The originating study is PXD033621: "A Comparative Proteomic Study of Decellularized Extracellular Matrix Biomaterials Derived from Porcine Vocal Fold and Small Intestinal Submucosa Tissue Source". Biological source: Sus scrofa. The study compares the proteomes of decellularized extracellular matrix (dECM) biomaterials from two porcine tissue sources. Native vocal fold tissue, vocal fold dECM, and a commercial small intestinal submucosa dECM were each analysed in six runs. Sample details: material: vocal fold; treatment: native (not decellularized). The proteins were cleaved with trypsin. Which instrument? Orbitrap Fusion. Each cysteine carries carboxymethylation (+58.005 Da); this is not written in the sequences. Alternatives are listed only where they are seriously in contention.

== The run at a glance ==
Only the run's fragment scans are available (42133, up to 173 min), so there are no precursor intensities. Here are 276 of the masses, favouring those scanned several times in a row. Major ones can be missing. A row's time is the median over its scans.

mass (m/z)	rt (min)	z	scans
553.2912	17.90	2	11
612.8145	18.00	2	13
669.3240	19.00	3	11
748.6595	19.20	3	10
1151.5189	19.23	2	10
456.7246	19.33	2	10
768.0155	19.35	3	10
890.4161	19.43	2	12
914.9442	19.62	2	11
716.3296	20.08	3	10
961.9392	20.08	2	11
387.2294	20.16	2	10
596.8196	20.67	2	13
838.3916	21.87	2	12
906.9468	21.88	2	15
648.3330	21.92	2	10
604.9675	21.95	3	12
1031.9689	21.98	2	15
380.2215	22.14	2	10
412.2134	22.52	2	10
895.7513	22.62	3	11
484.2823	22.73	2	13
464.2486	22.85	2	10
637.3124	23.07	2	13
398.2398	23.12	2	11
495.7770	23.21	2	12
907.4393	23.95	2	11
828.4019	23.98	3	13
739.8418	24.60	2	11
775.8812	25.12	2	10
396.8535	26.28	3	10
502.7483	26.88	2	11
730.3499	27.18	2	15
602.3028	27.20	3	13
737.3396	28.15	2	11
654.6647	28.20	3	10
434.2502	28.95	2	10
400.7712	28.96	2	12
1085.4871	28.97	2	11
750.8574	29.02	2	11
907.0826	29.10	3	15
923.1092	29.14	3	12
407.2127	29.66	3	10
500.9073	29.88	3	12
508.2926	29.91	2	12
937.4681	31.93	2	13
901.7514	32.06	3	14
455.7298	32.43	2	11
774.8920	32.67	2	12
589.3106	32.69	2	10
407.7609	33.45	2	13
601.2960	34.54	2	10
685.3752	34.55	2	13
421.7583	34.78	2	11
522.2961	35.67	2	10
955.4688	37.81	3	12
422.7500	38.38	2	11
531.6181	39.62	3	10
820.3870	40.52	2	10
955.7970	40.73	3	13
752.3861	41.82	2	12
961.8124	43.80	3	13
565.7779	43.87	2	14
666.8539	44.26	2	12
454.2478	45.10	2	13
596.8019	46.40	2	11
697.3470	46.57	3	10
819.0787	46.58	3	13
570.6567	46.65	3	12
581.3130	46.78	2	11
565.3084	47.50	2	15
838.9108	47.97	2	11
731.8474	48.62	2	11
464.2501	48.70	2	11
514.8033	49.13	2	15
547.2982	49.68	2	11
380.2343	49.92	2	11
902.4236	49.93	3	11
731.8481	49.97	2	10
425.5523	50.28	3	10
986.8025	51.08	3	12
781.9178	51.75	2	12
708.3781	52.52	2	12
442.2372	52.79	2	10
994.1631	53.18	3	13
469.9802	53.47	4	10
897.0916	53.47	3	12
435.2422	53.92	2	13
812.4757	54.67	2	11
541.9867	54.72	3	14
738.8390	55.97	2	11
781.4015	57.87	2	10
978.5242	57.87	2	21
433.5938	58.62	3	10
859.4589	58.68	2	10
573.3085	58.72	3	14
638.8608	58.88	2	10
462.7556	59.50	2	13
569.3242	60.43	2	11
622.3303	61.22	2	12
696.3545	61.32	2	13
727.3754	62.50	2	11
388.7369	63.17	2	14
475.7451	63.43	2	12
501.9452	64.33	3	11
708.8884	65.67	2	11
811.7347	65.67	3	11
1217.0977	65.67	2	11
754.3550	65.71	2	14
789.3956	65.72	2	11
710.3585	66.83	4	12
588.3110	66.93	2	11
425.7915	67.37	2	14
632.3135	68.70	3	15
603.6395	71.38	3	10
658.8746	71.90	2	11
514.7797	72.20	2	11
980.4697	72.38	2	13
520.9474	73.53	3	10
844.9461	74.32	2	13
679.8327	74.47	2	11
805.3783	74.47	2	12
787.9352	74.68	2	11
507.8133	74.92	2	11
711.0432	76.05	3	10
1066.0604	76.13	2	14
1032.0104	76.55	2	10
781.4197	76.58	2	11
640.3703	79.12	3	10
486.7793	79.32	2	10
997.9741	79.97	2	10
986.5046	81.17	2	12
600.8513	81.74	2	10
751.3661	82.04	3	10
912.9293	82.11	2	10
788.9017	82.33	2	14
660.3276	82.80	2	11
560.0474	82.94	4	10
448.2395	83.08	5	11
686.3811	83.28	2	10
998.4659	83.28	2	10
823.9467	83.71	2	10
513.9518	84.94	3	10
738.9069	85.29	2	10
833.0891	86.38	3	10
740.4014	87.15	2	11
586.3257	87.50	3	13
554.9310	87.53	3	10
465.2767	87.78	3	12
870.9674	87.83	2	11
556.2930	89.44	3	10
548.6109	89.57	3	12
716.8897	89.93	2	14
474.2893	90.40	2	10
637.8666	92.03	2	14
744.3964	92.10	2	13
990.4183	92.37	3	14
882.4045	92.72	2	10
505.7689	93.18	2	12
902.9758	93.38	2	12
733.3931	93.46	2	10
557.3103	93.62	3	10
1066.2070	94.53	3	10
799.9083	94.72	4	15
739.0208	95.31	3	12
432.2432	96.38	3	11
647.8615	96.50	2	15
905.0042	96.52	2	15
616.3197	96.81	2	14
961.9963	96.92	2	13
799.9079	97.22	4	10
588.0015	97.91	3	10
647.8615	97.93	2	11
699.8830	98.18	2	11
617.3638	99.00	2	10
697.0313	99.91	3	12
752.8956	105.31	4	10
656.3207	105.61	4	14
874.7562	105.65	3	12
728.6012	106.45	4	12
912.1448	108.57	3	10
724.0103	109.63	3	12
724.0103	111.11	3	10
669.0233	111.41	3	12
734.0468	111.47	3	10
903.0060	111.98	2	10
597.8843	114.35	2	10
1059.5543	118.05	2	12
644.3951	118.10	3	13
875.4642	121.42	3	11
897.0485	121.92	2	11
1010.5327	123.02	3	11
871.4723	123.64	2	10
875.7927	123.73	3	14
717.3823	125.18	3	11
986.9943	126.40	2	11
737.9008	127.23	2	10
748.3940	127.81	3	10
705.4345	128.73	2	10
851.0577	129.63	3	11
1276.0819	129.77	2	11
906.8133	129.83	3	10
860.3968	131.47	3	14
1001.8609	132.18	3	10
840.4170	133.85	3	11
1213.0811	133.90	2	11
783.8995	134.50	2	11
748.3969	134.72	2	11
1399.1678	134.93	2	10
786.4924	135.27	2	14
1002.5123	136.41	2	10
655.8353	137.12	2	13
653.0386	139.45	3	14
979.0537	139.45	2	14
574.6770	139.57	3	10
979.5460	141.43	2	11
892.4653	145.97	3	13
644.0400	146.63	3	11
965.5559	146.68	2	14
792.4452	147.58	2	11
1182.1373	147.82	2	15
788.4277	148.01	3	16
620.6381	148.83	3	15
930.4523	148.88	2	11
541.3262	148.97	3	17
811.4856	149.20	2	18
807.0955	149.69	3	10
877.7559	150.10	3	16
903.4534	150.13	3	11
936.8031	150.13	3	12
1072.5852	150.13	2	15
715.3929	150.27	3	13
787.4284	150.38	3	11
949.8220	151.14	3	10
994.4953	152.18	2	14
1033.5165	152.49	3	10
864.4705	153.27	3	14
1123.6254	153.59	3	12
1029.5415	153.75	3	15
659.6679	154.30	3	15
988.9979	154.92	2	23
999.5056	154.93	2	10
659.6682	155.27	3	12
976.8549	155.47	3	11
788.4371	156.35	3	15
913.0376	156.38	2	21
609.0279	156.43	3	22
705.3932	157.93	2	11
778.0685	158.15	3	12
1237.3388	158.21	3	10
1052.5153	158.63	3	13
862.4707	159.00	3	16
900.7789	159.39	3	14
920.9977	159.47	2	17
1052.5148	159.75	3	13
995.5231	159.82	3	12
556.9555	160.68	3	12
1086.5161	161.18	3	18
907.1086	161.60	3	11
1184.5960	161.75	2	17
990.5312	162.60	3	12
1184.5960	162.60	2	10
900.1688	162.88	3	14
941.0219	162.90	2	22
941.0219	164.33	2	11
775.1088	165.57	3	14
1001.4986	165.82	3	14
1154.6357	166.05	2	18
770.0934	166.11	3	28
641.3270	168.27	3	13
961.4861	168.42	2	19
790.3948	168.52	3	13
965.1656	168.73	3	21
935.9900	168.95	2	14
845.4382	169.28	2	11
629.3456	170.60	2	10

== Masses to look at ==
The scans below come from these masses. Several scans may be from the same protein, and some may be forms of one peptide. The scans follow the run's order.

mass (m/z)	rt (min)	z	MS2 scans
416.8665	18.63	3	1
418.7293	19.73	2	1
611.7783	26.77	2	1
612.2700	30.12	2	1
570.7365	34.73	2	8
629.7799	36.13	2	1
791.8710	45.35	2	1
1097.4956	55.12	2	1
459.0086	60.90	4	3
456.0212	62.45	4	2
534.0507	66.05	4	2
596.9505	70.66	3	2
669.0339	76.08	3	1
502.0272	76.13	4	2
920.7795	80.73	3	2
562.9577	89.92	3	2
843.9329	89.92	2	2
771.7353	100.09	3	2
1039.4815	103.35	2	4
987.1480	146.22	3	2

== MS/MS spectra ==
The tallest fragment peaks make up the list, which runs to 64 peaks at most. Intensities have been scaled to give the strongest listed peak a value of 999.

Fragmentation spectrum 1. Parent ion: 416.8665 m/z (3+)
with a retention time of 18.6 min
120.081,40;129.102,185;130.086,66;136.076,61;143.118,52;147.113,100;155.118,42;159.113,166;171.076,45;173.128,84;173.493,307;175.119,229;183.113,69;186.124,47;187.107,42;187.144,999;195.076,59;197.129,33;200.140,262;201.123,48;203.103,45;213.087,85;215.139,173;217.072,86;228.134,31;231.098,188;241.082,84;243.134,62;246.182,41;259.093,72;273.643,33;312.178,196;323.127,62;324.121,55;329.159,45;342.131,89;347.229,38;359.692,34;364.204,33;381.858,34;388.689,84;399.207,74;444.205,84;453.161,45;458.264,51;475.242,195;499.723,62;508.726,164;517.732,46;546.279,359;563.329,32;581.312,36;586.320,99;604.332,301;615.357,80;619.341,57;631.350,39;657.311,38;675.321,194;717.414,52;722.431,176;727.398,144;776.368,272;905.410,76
Sequence: TLEETEAYHR (99%)
Fragment assignments:
ion	m/z
Y immonium	136.076
y1+	175.119
a2+	187.144
b2-H2O+	197.129
internal ET-CO	203.103
internal ET-H2O	213.087
b2+	215.139
internal ET	231.098
internal EE-H2O	241.082
internal LE	243.134
internal EE	259.093
y4++	273.643
y2+	312.178
y5-H2O++	329.159
y6++	388.689
y7-H2O++	444.205
y3+	475.242
y8-H2O++	508.726
y8++	517.732
y4+	546.279
y5-H2O+	657.311
y5+	675.321
y6+	776.368
y7+	905.410

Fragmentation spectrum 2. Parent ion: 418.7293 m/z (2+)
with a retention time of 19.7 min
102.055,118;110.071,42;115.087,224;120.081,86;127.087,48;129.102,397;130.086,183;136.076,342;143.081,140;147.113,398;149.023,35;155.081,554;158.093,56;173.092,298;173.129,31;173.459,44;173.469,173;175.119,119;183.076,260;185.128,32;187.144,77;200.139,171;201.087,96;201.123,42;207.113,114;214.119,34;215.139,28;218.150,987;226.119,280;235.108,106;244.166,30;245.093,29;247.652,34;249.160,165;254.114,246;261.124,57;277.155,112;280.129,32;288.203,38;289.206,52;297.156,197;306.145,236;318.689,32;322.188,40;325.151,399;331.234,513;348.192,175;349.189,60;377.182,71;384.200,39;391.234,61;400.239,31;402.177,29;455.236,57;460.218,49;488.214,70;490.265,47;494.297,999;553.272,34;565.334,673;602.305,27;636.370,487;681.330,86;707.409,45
Sequence: EAAAYIAK (99%)
Fragment assignments:
ion	m/z
a1+	102.055
internal AA-CO	115.087
y1-H2O+	129.102
y1-NH3+	130.086
Y immonium	136.076
internal AA	143.081
y1+	147.113
a2+	173.092
b2-H2O+	183.076
internal IA	185.128
y2-H2O+	200.139
b2+	201.087
y2-NH3+	201.123
internal AY-CO	207.113
internal AAA	214.119
y2+	218.150
internal AY	235.108
y4++	247.652
internal YI-CO	249.160
b3-H2O+	254.114
internal YI	277.155
internal AAY	306.145
y6++	318.689
b4-H2O+	325.151
y3+	331.234
internal AYI	348.192
internal AAAY	377.182
b5-H2O+	488.214
y4+	494.297
y5+	565.334
y6+	636.370
y7+	707.409

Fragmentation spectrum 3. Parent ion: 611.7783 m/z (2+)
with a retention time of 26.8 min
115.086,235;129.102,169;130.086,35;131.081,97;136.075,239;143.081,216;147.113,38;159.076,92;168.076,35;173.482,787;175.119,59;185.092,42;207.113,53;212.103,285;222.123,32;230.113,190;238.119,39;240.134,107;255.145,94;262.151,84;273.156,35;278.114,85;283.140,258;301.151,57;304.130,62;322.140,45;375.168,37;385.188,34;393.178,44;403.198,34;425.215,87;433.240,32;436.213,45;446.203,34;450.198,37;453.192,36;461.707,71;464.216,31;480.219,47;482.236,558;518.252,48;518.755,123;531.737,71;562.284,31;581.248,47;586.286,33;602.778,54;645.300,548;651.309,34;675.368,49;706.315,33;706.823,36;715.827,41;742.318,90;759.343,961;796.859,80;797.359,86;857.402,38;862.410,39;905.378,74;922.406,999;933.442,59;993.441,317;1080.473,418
Sequence: AASAYNYGYSR (99%)
Fragment assignments:
ion	m/z
a2+	115.086
internal AS-CO	131.081
Y immonium	136.075
b2+	143.081
internal AS	159.076
y1+	175.119
b3-H2O+	212.103
b3+	230.113
y2+	262.151
a4+	273.156
internal YN	278.114
b4-H2O+	283.140
b4+	301.151
internal SAY-H2O	304.130
internal SAY	322.140
internal ASAY	393.178
y3+	425.215
b5-H2O+	446.203
y7-NH3++	453.192
y7++	461.707
b5+	464.216
y4+	482.236
y9-H2O++	531.737
precursor-H2O++	602.778
y5+	645.300
y6-NH3+	742.318
y6+	759.343
y7-NH3+	905.378
y7+	922.406
y8+	993.441
y9+	1080.473

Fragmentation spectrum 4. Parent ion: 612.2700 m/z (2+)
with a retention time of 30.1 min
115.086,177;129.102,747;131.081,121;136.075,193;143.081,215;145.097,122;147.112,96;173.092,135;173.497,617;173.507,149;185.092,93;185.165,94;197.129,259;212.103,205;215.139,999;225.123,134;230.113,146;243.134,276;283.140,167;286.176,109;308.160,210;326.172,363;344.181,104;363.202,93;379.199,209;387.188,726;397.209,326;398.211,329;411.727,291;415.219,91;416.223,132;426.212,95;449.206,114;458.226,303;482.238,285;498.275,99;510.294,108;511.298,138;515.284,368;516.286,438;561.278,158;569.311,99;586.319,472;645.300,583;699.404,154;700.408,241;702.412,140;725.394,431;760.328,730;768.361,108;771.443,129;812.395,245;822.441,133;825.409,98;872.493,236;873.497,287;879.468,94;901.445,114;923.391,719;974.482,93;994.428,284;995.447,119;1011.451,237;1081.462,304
Compared with scan 3, this peptide measures about 0.98 Da heavier. Recurring here: that scan's b2+, b3+, y4+ and y5+. Shifted by that mass: scan 3's y6+ to 760.328, y7+ to 923.391, y8+ to 994.428, y9+ to 1081.462.
Sequence: AASAYN(deam)YGYSR (99%)
Fragment assignments:
ion	m/z
a2+	115.086
Y immonium	136.075
b2+	143.081
b3-H2O+	212.103
b3+	230.113
b4-H2O+	283.140
y4+	482.238
y5+	645.300
y6+	760.328
y7+	923.391
y8+	994.428
y9+	1081.462

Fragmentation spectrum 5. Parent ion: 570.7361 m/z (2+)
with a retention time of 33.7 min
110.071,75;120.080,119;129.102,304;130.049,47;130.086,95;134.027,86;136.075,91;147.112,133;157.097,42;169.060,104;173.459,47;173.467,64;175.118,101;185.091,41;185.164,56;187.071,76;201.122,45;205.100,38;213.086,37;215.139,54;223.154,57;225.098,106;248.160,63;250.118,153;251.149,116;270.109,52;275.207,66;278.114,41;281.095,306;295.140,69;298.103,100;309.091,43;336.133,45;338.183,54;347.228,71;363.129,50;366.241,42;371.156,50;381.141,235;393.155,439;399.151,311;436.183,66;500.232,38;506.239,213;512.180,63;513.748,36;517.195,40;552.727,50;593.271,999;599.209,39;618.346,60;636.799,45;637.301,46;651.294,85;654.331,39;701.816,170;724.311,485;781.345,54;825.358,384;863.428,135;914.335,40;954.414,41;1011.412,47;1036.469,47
Sequence: EGETMSLGCR (99%)
Fragment assignments:
ion	m/z
b2-H2O+	169.060
y1+	175.118
b2+	187.071
internal SL	201.122
b3-H2O+	298.103
y2+	336.133
y3+	393.155
b4-H2O+	399.151
y4+	506.239
y5+	593.271
y6+	724.311
y7+	825.358

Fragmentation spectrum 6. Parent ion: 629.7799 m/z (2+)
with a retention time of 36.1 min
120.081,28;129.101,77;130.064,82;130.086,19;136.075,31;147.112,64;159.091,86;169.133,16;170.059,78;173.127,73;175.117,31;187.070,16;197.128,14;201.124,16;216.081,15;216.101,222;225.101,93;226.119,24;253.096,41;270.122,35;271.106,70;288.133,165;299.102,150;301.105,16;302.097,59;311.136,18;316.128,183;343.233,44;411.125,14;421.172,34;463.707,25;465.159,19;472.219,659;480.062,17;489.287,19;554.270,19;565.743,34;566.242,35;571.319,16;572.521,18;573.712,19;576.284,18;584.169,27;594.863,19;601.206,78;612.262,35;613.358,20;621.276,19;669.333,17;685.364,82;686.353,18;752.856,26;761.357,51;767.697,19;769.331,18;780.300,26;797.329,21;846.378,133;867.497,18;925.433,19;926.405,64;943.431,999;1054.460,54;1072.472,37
Sequence: WEPCNNNPVK (99%)
Fragment assignments:
ion	m/z
y1-H2O+	129.101
y1-NH3+	130.086
y1+	147.112
W immonium	159.091
internal PV-CO	169.133
internal PV	197.128
a2+	288.133
b2+	316.128
y3+	343.233
y8-NH3++	463.707
y8++	472.219
y5+	571.319
internal PCNNN	601.206
y6+	685.364
y7+	846.378
y8-NH3+	926.405
y8+	943.431
y9-H2O+	1054.460
y9+	1072.472

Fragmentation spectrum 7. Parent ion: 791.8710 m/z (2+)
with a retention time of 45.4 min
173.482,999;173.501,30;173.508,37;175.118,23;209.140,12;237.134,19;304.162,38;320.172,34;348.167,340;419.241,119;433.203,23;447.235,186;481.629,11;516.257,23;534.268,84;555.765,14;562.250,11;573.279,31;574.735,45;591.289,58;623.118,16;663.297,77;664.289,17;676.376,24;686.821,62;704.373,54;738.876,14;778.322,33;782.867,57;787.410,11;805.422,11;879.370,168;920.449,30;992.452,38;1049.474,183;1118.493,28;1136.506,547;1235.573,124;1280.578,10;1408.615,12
Sequence: (pyro)-QVHVSGITDTEEER (99%)
Fragment assignments:
ion	m/z
y1+	175.118
internal VH-CO	209.140
internal VH	237.134
y2+	304.162
a3+	320.172
b3+	348.167
a4+	419.241
y3+	433.203
b4+	447.235
b5-H2O+	516.257
b5+	534.268
y4+	562.250
b6-H2O+	573.279
b6+	591.289
y5+	663.297
a7+	676.376
y12++	686.821
b7+	704.373
y6+	778.322
precursor-H2O++	782.867
b8-H2O+	787.410
b8+	805.422
y7+	879.370
b9+	920.449
y8+	992.452
y9+	1049.474
y10-H2O+	1118.493
y10+	1136.506
y11+	1235.573
b13+	1408.615

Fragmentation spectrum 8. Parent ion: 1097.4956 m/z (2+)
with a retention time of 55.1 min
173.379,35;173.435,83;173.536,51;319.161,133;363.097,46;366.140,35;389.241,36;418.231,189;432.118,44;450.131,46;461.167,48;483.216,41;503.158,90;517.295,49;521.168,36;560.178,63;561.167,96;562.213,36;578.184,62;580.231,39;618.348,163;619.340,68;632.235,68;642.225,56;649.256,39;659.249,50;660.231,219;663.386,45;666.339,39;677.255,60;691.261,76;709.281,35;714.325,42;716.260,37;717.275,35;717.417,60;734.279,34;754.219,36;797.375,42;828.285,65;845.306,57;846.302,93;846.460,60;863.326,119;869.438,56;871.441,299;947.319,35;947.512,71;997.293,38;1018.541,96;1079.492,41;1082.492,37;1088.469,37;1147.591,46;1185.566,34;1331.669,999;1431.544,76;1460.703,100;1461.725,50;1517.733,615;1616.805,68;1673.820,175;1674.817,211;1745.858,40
Sequence: CSNSAGVGEPSEATEVTVVGDK (99%)
Fragment assignments:
ion	m/z
y3+	319.161
b3+	363.097
y4+	418.231
b4-H2O+	432.118
b4+	450.131
b5-H2O+	503.158
y5+	517.295
b5+	521.168
b6-H2O+	560.178
b6-NH3+	561.167
b6+	578.184
y6+	618.348
b7-H2O+	659.249
b7-NH3+	660.231
y13++	666.339
b7+	677.255
b8-H2O+	716.260
y7+	717.417
b8+	734.279
b9-H2O+	845.306
b9-NH3+	846.302
y8+	846.460
b9+	863.326
y9+	947.512
y10+	1018.541
y11+	1147.591
y13+	1331.669
y14+	1460.703
y15+	1517.733
y16+	1616.805
y17+	1673.820
y17+ isotope	1674.817

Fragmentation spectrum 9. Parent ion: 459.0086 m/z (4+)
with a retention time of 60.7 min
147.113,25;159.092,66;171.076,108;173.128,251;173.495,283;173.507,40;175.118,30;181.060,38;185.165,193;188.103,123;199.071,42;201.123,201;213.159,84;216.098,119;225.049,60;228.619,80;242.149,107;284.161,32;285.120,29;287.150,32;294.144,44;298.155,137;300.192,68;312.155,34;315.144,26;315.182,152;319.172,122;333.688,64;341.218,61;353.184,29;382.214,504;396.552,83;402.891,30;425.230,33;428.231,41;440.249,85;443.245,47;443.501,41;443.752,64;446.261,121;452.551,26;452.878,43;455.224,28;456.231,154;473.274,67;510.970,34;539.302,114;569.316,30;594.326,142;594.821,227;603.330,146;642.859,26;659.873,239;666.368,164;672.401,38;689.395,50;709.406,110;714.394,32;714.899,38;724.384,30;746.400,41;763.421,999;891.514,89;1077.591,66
Sequence: NTSLVLQWKPPIHSGR (99%)
Fragment assignments:
ion	m/z
W immonium	159.092
internal SL-CO	173.128
y1+	175.118
internal LV-CO	185.165
a2+	188.103
b2-NH3+	199.071
internal SL	201.123
internal LV	213.159
b2+	216.098
y4++	228.619
internal LQ	242.149
b3-H2O+	285.120
internal QW-CO	287.150
internal SLV	300.192
internal QW	315.144
internal WK	315.182
y3+	319.172
y6++	333.688
internal VLQ	341.218
y7++	382.214
internal LQW	428.231
y11+++	440.249
y8++	446.261
y4+	456.231
y12+++	473.274
y13+++	510.970
y9++	539.302
y5+	569.316
y10-H2O++	594.326
y10-NH3++	594.821
y10++	603.330
y11++	659.873
y6+	666.368
b12++	689.395
y12++	709.406
y7-NH3+	746.400
y7+	763.421
y8+	891.514
y9+	1077.591

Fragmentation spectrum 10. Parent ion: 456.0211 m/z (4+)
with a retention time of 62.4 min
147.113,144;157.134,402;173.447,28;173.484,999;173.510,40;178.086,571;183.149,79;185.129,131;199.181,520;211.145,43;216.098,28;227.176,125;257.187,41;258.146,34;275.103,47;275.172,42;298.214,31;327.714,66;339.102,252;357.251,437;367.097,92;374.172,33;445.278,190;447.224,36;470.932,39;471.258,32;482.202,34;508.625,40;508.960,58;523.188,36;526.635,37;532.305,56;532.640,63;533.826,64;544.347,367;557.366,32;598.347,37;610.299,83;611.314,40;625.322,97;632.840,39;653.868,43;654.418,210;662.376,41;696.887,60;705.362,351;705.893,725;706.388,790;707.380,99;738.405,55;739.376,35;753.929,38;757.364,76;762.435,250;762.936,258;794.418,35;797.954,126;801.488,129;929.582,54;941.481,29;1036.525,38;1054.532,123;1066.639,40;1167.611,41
Sequence: LLALSQEHKFPTVPIK (99%)
Fragment assignments:
ion	m/z
y1+	147.113
a2+	199.181
b2+	227.176
b3+	298.214
y6++	327.714
y3+	357.251
y12+++	470.932
internal SQEH	482.202
y13+++	508.625
y13+++ isotope	508.960
y14+++	532.305
y14+++ isotope	532.640
y9++	533.826
y5+	557.366
y10++	598.347
y11-NH3++	653.868
y6+	654.418
y11++	662.376
y12-H2O++	696.887
y12++	705.893
b7-NH3+	738.405
y13++	762.435
y13++ isotope	762.936
y14++	797.954
y7+	801.488
y8+	929.582
y9+	1066.639

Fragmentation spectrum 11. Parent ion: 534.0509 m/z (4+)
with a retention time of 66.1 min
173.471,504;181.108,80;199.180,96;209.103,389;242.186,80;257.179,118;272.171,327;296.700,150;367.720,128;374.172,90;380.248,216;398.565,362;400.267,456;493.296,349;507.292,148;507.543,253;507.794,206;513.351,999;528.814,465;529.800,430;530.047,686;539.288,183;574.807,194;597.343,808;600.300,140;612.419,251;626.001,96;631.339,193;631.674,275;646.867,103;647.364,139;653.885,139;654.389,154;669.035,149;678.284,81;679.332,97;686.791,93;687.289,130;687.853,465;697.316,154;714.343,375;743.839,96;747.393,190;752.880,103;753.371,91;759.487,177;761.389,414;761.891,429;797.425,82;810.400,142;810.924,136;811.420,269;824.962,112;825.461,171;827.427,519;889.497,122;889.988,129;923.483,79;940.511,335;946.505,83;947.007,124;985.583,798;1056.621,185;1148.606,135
Sequence: KLNEDNLLHAPEFVIKPR (99%)
Fragment assignments:
ion	m/z
internal HA-CO	181.108
internal HA	209.103
b2+	242.186
y4++	257.179
y2+	272.171
internal PEF	374.172
y6++	380.248
y10+++	398.565
y3+	400.267
y8++	493.296
y4+	513.351
y9++	528.814
precursor-NH3++++	529.800
precursor-NH3++++ isotope	530.047
b9++	539.288
b10++	574.807
y10++	597.343
b5+	600.300
y5+	612.419
y16+++	631.339
y16+++ isotope	631.674
y11++	653.885
y11++ isotope	654.389
y17+++	669.035
b12++	687.853
b6-NH3+	697.316
b6+	714.343
b13-NH3++	752.880
y6+	759.487
b13++	761.389
b13++ isotope	761.891
b7-NH3+	810.400
b14++	810.924
y14++	824.962
y14++ isotope	825.461
b7+	827.427
b8-NH3+	923.483
b8+	940.511
y16++	946.505
y16++ isotope	947.007
y8+	985.583
y9+	1056.621
b10+	1148.606

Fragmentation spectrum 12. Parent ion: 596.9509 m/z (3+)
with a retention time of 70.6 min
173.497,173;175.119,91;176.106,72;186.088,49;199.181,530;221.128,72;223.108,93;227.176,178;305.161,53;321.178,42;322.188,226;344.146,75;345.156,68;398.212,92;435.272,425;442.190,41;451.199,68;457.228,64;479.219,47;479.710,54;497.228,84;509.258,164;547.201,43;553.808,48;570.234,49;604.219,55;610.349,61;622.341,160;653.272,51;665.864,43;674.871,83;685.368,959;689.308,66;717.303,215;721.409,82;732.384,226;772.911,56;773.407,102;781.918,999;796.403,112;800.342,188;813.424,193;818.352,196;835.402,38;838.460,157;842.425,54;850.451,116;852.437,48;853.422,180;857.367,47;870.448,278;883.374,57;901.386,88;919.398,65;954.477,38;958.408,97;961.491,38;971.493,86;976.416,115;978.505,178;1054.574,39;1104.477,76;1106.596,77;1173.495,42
Sequence: FTCHGLTTGQSYIFR (99%)
Fragment assignments:
ion	m/z
y1+	175.119
internal GQ	186.088
a2+	221.128
y2-NH3+	305.161
y2+	322.188
y6-H2O++	398.212
y3+	435.272
b8-H2O++	451.199
b9-H2O++	479.710
b4+	547.201
b5+	604.219
y5+	685.368
a6+	689.308
b6+	717.303
y6-NH3+	796.403
b7-H2O+	800.342
y6+	813.424
b7+	818.352
y7-H2O+	852.437
y7-NH3+	853.422
y7+	870.448
b8-H2O+	901.386
b8+	919.398
y8-NH3+	954.477
b9-H2O+	958.408
y8+	971.493
b9+	976.416
b10+	1104.477
b11-H2O+	1173.495
Another precursor seems to contribute: IIVDELKQEVISTSSK, 3+, precursor 597.00. Ions: b2+ 227.176, y3+ 321.178, y5+ 509.258, y6+ 622.341, y7+ 721.409, y8+ 850.451, y9+ 978.505

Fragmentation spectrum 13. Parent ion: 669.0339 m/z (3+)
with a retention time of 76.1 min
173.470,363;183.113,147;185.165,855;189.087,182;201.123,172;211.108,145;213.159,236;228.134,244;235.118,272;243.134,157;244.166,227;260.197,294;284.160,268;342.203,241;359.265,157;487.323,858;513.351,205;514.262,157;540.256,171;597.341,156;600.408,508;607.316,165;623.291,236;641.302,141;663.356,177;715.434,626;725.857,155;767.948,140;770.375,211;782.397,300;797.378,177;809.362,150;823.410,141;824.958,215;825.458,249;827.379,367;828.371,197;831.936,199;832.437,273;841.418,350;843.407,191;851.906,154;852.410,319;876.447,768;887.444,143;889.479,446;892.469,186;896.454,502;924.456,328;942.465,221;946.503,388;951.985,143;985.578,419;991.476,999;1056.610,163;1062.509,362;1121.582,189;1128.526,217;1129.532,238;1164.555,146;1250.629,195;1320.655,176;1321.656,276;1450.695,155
Against scan 11, this peptide measures about 128.09 Da lighter. Shared peaks include that scan's y4+, y8+, y9+, y10++, y14++ and y16++.
Sequence: LNEDNLLHAPEFVIKPR (90%)
Fragment assignments:
ion	m/z
b2-NH3+	211.108
b2+	228.134
y4+	513.351
y10++	597.341
precursor-NH3+++	663.356
y14++	824.958
y14++ isotope	825.458
y15++	889.479
y16++	946.503
y8+	985.578
y9+	1056.610
Another precursor seems to contribute: STIPHAYATADCDLGAVLK, 3+, precursor 668.66. Ions: b2+ 189.087, y2+ 260.197, y3+ 359.265, y5+ 487.323, y6+ 600.408, b6+ 607.316, y7+ 715.434, b7+ 770.375, b8+ 841.418, y8+ 876.447, b9+ 942.465, y9+ 991.476, y10+ 1062.509, b11+ 1128.526

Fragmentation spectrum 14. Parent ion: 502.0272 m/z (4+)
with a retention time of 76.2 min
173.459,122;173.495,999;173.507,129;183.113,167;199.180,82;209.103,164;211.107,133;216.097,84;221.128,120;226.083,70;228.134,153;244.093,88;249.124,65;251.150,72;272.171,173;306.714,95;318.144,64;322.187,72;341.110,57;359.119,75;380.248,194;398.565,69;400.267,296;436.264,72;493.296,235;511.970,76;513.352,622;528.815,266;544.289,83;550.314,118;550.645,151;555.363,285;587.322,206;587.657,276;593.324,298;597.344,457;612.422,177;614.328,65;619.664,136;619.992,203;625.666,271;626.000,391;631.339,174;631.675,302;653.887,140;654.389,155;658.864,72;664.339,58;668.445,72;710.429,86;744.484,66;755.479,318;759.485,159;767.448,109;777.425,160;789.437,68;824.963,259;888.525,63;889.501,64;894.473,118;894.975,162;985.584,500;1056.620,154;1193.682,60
The same neutral mass as scan 13, at another charge and at about the same time. Shared peaks include that scan's b2+, y4+, y8+, y9+, y10++ and y14++.
Sequence: LNEDNLLHAPEFVIKPR (99%)
Fragment assignments:
ion	m/z
internal HA	209.103
b2-NH3+	211.107
internal NE-CO	216.097
internal NE-H2O	226.083
b2+	228.134
internal NE	244.093
internal LH	251.150
y2+	272.171
y5++	306.714
internal LHA	322.187
internal NED-H2O	341.110
internal NED	359.119
y6++	380.248
y10+++	398.565
y3+	400.267
y11+++	436.264
y8++	493.296
y13+++	511.970
y4+	513.352
y9++	528.815
y14+++	550.314
y14+++ isotope	550.645
y15+++	593.324
y10++	597.344
y5+	612.422
y16+++	631.339
y16+++ isotope	631.675
y11++	653.887
y11++ isotope	654.389
y12++	710.429
y6+	759.485
y13++	767.448
y14++	824.963
y7+	888.525
y8+	985.584
y9+	1056.620
y10+	1193.682

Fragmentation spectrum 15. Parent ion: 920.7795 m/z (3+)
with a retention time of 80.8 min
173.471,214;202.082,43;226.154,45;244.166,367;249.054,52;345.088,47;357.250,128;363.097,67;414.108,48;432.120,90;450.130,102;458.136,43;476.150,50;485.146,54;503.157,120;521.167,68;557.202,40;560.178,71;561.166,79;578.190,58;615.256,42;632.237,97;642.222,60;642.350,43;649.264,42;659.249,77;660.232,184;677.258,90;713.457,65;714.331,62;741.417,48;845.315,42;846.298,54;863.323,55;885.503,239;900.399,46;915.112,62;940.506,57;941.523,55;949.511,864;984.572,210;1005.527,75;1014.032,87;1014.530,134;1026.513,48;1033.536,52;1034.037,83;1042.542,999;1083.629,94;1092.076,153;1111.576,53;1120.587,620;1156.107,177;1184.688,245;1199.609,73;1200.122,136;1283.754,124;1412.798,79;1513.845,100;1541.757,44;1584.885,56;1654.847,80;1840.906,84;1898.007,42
Against scan 8, this peptide measures about 566.34 Da heavier. The peaks in common include scan 8's b3+, b4+, b5+, b6+, b7+ and b9+. Shifted by that mass: scan 8's y3+ to 885.503 (y8+ here), y4+ to 984.572 (y9+ here), y6+ to 1184.688 (y11+ here), y7+ to 1283.754 (y12+ here), y8+ to 1412.798 (y13+ here).
Sequence: CSNSAGVGEPSEATEVTVVGDKLDIPK (99%)
Fragment assignments:
ion	m/z
internal SN	202.082
y2-H2O+	226.154
y2+	244.166
b2+	249.054
b3-H2O+	345.088
y3+	357.250
b3+	363.097
b4-H2O+	432.120
b4+	450.130
b5-H2O+	503.157
b5+	521.167
b6-H2O+	560.178
b6-NH3+	561.166
b6+	578.190
a7+	649.264
b7-H2O+	659.249
b7-NH3+	660.232
b7+	677.258
y6+	713.457
b9-H2O+	845.315
b9-NH3+	846.298
b9+	863.323
y8+	885.503
precursor-NH3+++	915.112
y18-H2O++	940.506
y18++	949.511
y9+	984.572
y19-NH3++	1005.527
y19++	1014.032
y19++ isotope	1014.530
y20-H2O++	1033.536
y20-NH3++	1034.037
y20++	1042.542
y21++	1092.076
y22-H2O++	1111.576
y22++	1120.587
y23++	1156.107
y11+	1184.688
y12+	1283.754
y13+	1412.798
y14+	1513.845
y15+	1584.885
y18+	1898.007

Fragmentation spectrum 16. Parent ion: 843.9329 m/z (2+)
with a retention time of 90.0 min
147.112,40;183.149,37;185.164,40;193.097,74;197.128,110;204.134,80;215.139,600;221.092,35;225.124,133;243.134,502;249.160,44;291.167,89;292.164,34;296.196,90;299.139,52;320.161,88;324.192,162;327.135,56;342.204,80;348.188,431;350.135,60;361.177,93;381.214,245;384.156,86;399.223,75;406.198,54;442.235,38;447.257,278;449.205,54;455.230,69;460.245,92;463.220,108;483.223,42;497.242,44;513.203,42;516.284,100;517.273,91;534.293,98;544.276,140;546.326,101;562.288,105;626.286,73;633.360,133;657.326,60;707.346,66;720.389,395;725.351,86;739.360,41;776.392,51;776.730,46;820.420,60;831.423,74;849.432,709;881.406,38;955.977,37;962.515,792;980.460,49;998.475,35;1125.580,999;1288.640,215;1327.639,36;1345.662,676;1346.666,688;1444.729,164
Sequence: ELVGYYIESSVVGSGK (99%)
Fragment assignments:
ion	m/z
y1+	147.112
internal GY-CO	193.097
y2+	204.134
a2+	215.139
internal GY	221.092
b2-H2O+	225.124
b2+	243.134
y3+	291.167
internal YY-CO	299.139
internal VGY	320.161
b3-H2O+	324.192
internal YY	327.135
b3+	342.204
y4+	348.188
b4-H2O+	381.214
internal GYY	384.156
b4+	399.223
internal YIE	406.198
y5+	447.257
internal VGYY	483.223
internal GYYI	497.242
a5+	534.293
b5-H2O+	544.276
y6+	546.326
b5+	562.288
y7+	633.360
b6-H2O+	707.346
y8+	720.389
b6+	725.351
b7-H2O+	820.420
y9-H2O+	831.423
y9+	849.432
y10+	962.515
y11+	1125.580
y12+	1288.640
y13+	1345.662
y13+ isotope	1346.666
y14+	1444.729

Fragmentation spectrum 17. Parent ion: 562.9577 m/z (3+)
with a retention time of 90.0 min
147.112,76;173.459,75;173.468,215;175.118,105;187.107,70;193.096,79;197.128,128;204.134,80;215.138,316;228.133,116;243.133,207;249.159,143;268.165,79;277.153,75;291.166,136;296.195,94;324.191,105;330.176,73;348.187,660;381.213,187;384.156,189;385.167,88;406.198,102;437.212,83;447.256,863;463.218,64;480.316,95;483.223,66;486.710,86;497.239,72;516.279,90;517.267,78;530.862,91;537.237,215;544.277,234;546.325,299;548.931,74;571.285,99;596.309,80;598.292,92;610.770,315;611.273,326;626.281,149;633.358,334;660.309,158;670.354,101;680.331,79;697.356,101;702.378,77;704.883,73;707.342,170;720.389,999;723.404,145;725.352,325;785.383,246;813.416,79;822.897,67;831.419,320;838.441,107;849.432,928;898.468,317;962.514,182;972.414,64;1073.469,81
The same neutral mass as scan 16, at another charge and at about the same time. Recurring here: that scan's y3+, y4+, y5+, y6+, y7+, y8+, y9+ and y10+.
Sequence: ELVGYYIESSVVGSGK (99%)
Fragment assignments:
ion	m/z
y1+	147.112
y2-NH3+	187.107
y2+	204.134
a2+	215.138
b2+	243.133
internal YI-CO	249.159
internal YI	277.153
y3+	291.166
b3-H2O+	324.191
y4-H2O+	330.176
y4+	348.187
b4-H2O+	381.213
internal GYY	384.156
internal YIE	406.198
y5+	447.256
internal VGYY	483.223
internal GYYI	497.239
b5-H2O+	544.277
y6+	546.325
y7+	633.358
a6+	697.356
y8-H2O+	702.378
b6-H2O+	707.342
y8+	720.389
b6+	725.352
y9-H2O+	831.419
b7+	838.441
y9+	849.432
y10+	962.514

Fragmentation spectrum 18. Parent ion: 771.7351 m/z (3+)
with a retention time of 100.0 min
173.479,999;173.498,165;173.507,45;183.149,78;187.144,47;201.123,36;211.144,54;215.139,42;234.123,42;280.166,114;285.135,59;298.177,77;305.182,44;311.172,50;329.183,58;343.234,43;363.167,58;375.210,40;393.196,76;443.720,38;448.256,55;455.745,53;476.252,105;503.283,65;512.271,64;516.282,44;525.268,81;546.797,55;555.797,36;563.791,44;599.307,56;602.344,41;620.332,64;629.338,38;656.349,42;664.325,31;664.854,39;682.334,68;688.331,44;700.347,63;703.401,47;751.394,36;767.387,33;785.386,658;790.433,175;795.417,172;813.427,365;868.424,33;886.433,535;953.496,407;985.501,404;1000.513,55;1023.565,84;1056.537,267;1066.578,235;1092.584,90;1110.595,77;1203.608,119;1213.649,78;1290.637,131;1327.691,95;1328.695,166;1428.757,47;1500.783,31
Sequence: FHAGVSTLPLSFAVTPYGYASK (99%)
Fragment assignments:
ion	m/z
internal LP-CO	183.149
internal TL-CO	187.144
internal LS	201.123
internal LP	211.144
internal TL	215.139
internal PLS-H2O	280.166
b2+	285.135
internal PLS	298.177
y3+	305.182
y7++	393.196
y8++	443.720
b9++	455.745
b10-H2O++	503.283
internal PLSFA	516.282
y5+	525.268
b11-H2O++	546.797
b11++	555.797
b12-H2O++	620.332
b12++	629.338
b13++	664.854
b7-H2O+	682.334
y6+	688.331
b7+	700.347
y7+	785.386
b8-H2O+	795.417
b8+	813.427
y8-H2O+	868.424
y8+	886.433
y9+	985.501
b10+	1023.565
y10+	1056.537
b11-H2O+	1092.584
b11+	1110.595
y11+	1203.608
y12+	1290.637
b13+	1328.695
y14+	1500.783

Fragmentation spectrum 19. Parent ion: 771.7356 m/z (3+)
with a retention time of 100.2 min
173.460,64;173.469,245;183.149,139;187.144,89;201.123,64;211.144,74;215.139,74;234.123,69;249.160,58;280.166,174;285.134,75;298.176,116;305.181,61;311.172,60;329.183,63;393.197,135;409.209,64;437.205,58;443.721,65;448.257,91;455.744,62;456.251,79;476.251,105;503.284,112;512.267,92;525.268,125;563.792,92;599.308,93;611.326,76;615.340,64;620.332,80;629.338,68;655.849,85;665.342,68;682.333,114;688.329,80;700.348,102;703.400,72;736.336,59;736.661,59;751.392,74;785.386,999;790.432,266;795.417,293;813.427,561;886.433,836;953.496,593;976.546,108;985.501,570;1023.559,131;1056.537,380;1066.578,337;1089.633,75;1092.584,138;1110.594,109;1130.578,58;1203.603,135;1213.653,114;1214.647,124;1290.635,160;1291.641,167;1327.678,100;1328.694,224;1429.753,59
Same precursor as scan 18 and at about the same time. Shared peaks include scan 18's y7+, y7++, y8+, y8++, y9+, y10+, y11+ and y12+.
Sequence: FHAGVSTLPLSFAVTPYGYASK (99%)
Fragment assignments:
ion	m/z
internal LP-CO	183.149
internal TL-CO	187.144
internal LS	201.123
internal LP	211.144
internal TL	215.139
internal PLS-H2O	280.166
b2+	285.134
internal PLS	298.176
y3+	305.181
y7++	393.197
y8++	443.721
b9++	455.744
b10-H2O++	503.284
b5+	512.267
y5+	525.268
b12-H2O++	620.332
b12++	629.338
b13-H2O++	655.849
b7-H2O+	682.333
y6+	688.329
b7+	700.348
y7+	785.386
b8-H2O+	795.417
b8+	813.427
y8+	886.433
y9+	985.501
b10+	1023.559
y10+	1056.537
b11-H2O+	1092.584
b11+	1110.594
y11+	1203.603
y12+	1290.635
y12+ isotope	1291.641
b13+	1328.694

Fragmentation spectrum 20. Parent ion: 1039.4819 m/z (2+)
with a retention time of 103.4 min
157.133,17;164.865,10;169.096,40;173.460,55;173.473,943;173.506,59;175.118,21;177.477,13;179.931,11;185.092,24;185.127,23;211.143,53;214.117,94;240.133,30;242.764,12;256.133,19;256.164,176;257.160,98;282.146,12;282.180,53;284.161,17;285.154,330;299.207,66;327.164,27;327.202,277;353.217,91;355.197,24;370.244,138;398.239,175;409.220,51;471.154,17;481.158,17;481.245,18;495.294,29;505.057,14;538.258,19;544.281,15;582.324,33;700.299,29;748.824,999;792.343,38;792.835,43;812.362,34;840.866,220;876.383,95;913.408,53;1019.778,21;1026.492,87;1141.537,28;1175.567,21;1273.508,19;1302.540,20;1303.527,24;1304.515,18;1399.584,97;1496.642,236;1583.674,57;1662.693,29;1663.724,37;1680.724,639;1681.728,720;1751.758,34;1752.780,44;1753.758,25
Sequence: AAIAAPSPPCDITCLESFR (99%)
Fragment assignments:
ion	m/z
internal AI-CO	157.133
internal AP	169.096
y1+	175.118
internal PS	185.092
internal AI	185.127
internal AAP	240.133
b3+	256.164
internal PSP	282.146
a4+	299.207
internal AAPS	327.164
b4+	327.202
internal IAAP	353.217
a5+	370.244
b5+	398.239
y3+	409.220
internal PPCD	471.154
b6+	495.294
y4+	538.258
b7+	582.324
y11++	700.299
y12++	748.824
y13++	792.343
y6+	812.362
y14++	840.866
y15++	876.383
y7+	913.408
y8+	1026.492
y10+	1302.540
y11+	1399.584
y12+	1496.642
y13+	1583.674
y14-H2O+	1662.693
y14+	1680.724
y14+ isotope	1681.728
y15+	1751.758

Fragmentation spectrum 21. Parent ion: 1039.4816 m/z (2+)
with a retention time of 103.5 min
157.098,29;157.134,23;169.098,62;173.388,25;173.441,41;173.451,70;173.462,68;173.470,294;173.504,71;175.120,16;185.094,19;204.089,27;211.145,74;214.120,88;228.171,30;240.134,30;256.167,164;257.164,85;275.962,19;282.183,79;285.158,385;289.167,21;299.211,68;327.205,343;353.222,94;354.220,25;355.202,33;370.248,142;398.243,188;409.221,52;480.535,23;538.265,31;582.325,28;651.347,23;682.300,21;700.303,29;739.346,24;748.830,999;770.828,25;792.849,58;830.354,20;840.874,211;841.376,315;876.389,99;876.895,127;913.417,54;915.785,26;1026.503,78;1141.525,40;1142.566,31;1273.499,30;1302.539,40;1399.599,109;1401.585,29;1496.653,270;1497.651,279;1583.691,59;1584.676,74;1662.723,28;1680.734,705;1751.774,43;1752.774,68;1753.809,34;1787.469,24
The same precursor as scan 20 and at about the same time. The peaks in common include that scan's y11++, y12+, y12++, y13+, y14+, y14++, y15+ and y15++.
Sequence: AAIAAPSPPCDITCLESFR (99%)
Fragment assignments:
ion	m/z
internal PS-CO	157.098
internal AP	169.098
y1+	175.120
internal PS	185.094
a3+	228.171
internal AAP	240.134
b3+	256.167
a4+	299.211
b4+	327.205
internal IAAP	353.222
a5+	370.248
b5+	398.243
y3+	409.221
y4+	538.265
b7+	582.325
y5+	651.347
y11++	700.303
y12++	748.830
y14++	840.874
y14++ isotope	841.376
y15++	876.389
y15++ isotope	876.895
y7+	913.417
y8+	1026.503
y9+	1141.525
y10+	1302.539
y11+	1399.599
y12+	1496.653
y12+ isotope	1497.651
y13+	1583.691
y14-H2O+	1662.723
y14+	1680.734
y15+	1751.774
y15+ isotope	1752.774

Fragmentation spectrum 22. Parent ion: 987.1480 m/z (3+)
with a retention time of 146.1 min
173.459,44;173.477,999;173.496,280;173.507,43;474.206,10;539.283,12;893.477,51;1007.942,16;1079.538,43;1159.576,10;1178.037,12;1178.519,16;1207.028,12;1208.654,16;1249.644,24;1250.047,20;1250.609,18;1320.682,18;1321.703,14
Sequence: ENMVYQFQVAAMNIAGLGEPSAVSASFK (60%)
Fragment assignments:
ion	m/z
b4+	474.206
y5+	539.283
y9+	893.477
y11+	1079.538
y13+	1249.644
y14+	1320.682

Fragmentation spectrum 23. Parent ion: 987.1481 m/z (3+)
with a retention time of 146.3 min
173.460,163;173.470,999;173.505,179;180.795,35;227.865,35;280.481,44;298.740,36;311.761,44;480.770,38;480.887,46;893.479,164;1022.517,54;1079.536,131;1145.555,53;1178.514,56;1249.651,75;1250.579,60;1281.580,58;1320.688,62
Sequence: ENMVYQFQVAAMNIAGLGEPSAVSASFK (60%)
Fragment assignments:
ion	m/z
y9+	893.479
y10+	1022.517
y11+	1079.536
y13+	1249.651
b11+	1281.580
y14+	1320.688

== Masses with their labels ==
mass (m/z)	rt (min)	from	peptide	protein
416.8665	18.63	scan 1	TLEETEAYHR	MYOM1
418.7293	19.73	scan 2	EAAAYIAK	MYOM1
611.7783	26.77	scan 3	AASAYNYGYSR	MYOM1
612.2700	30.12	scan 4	AASAYN(deam)YGYSR	MYOM1
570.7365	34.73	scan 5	EGETMSLGCR	MYOM1
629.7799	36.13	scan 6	WEPCNNNPVK	MYOM1
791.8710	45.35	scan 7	(pyro)-QVHVSGITDTEEER	MYOM1
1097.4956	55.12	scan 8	CSNSAGVGEPSEATEVTVVGDK	MYOM1
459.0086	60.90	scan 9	NTSLVLQWKPPIHSGR	MYOM1
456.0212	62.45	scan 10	LLALSQEHKFPTVPIK	MYOM1
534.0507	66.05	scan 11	KLNEDNLLHAPEFVIKPR	MYOM1
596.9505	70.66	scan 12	FTCHGLTTGQSYIFR	MYOM1
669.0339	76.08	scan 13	LNEDNLLHAPEFVIKPR	MYOM1
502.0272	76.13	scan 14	LNEDNLLHAPEFVIKPR	MYOM1
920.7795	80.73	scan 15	CSNSAGVGEPSEATEVTVVGDKLDIPK	MYOM1
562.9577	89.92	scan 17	ELVGYYIESSVVGSGK	MYOM1
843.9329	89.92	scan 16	ELVGYYIESSVVGSGK	MYOM1
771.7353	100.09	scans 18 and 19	FHAGVSTLPLSFAVTPYGYASK	MYOM1
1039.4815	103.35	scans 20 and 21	AAIAAPSPPCDITCLESFR	a variant or close relative of MYOM1
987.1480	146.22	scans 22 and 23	ENMVYQFQVAAMNIAGLGEPSAVSASFK (uncertain)	MYOM1, if the peptide is right

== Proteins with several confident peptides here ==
- Scans 1, 2, 3, 4, 5, 6, 7, 8, 9, 10, 11, 12, 13, 14, 15, 16, 17, 18, 19, 20 and 21: 16 peptides of Myomesin-1 (MYOM1, A0A480KXA1) or of its close relatives. Scans 22 and 23 may belong here too.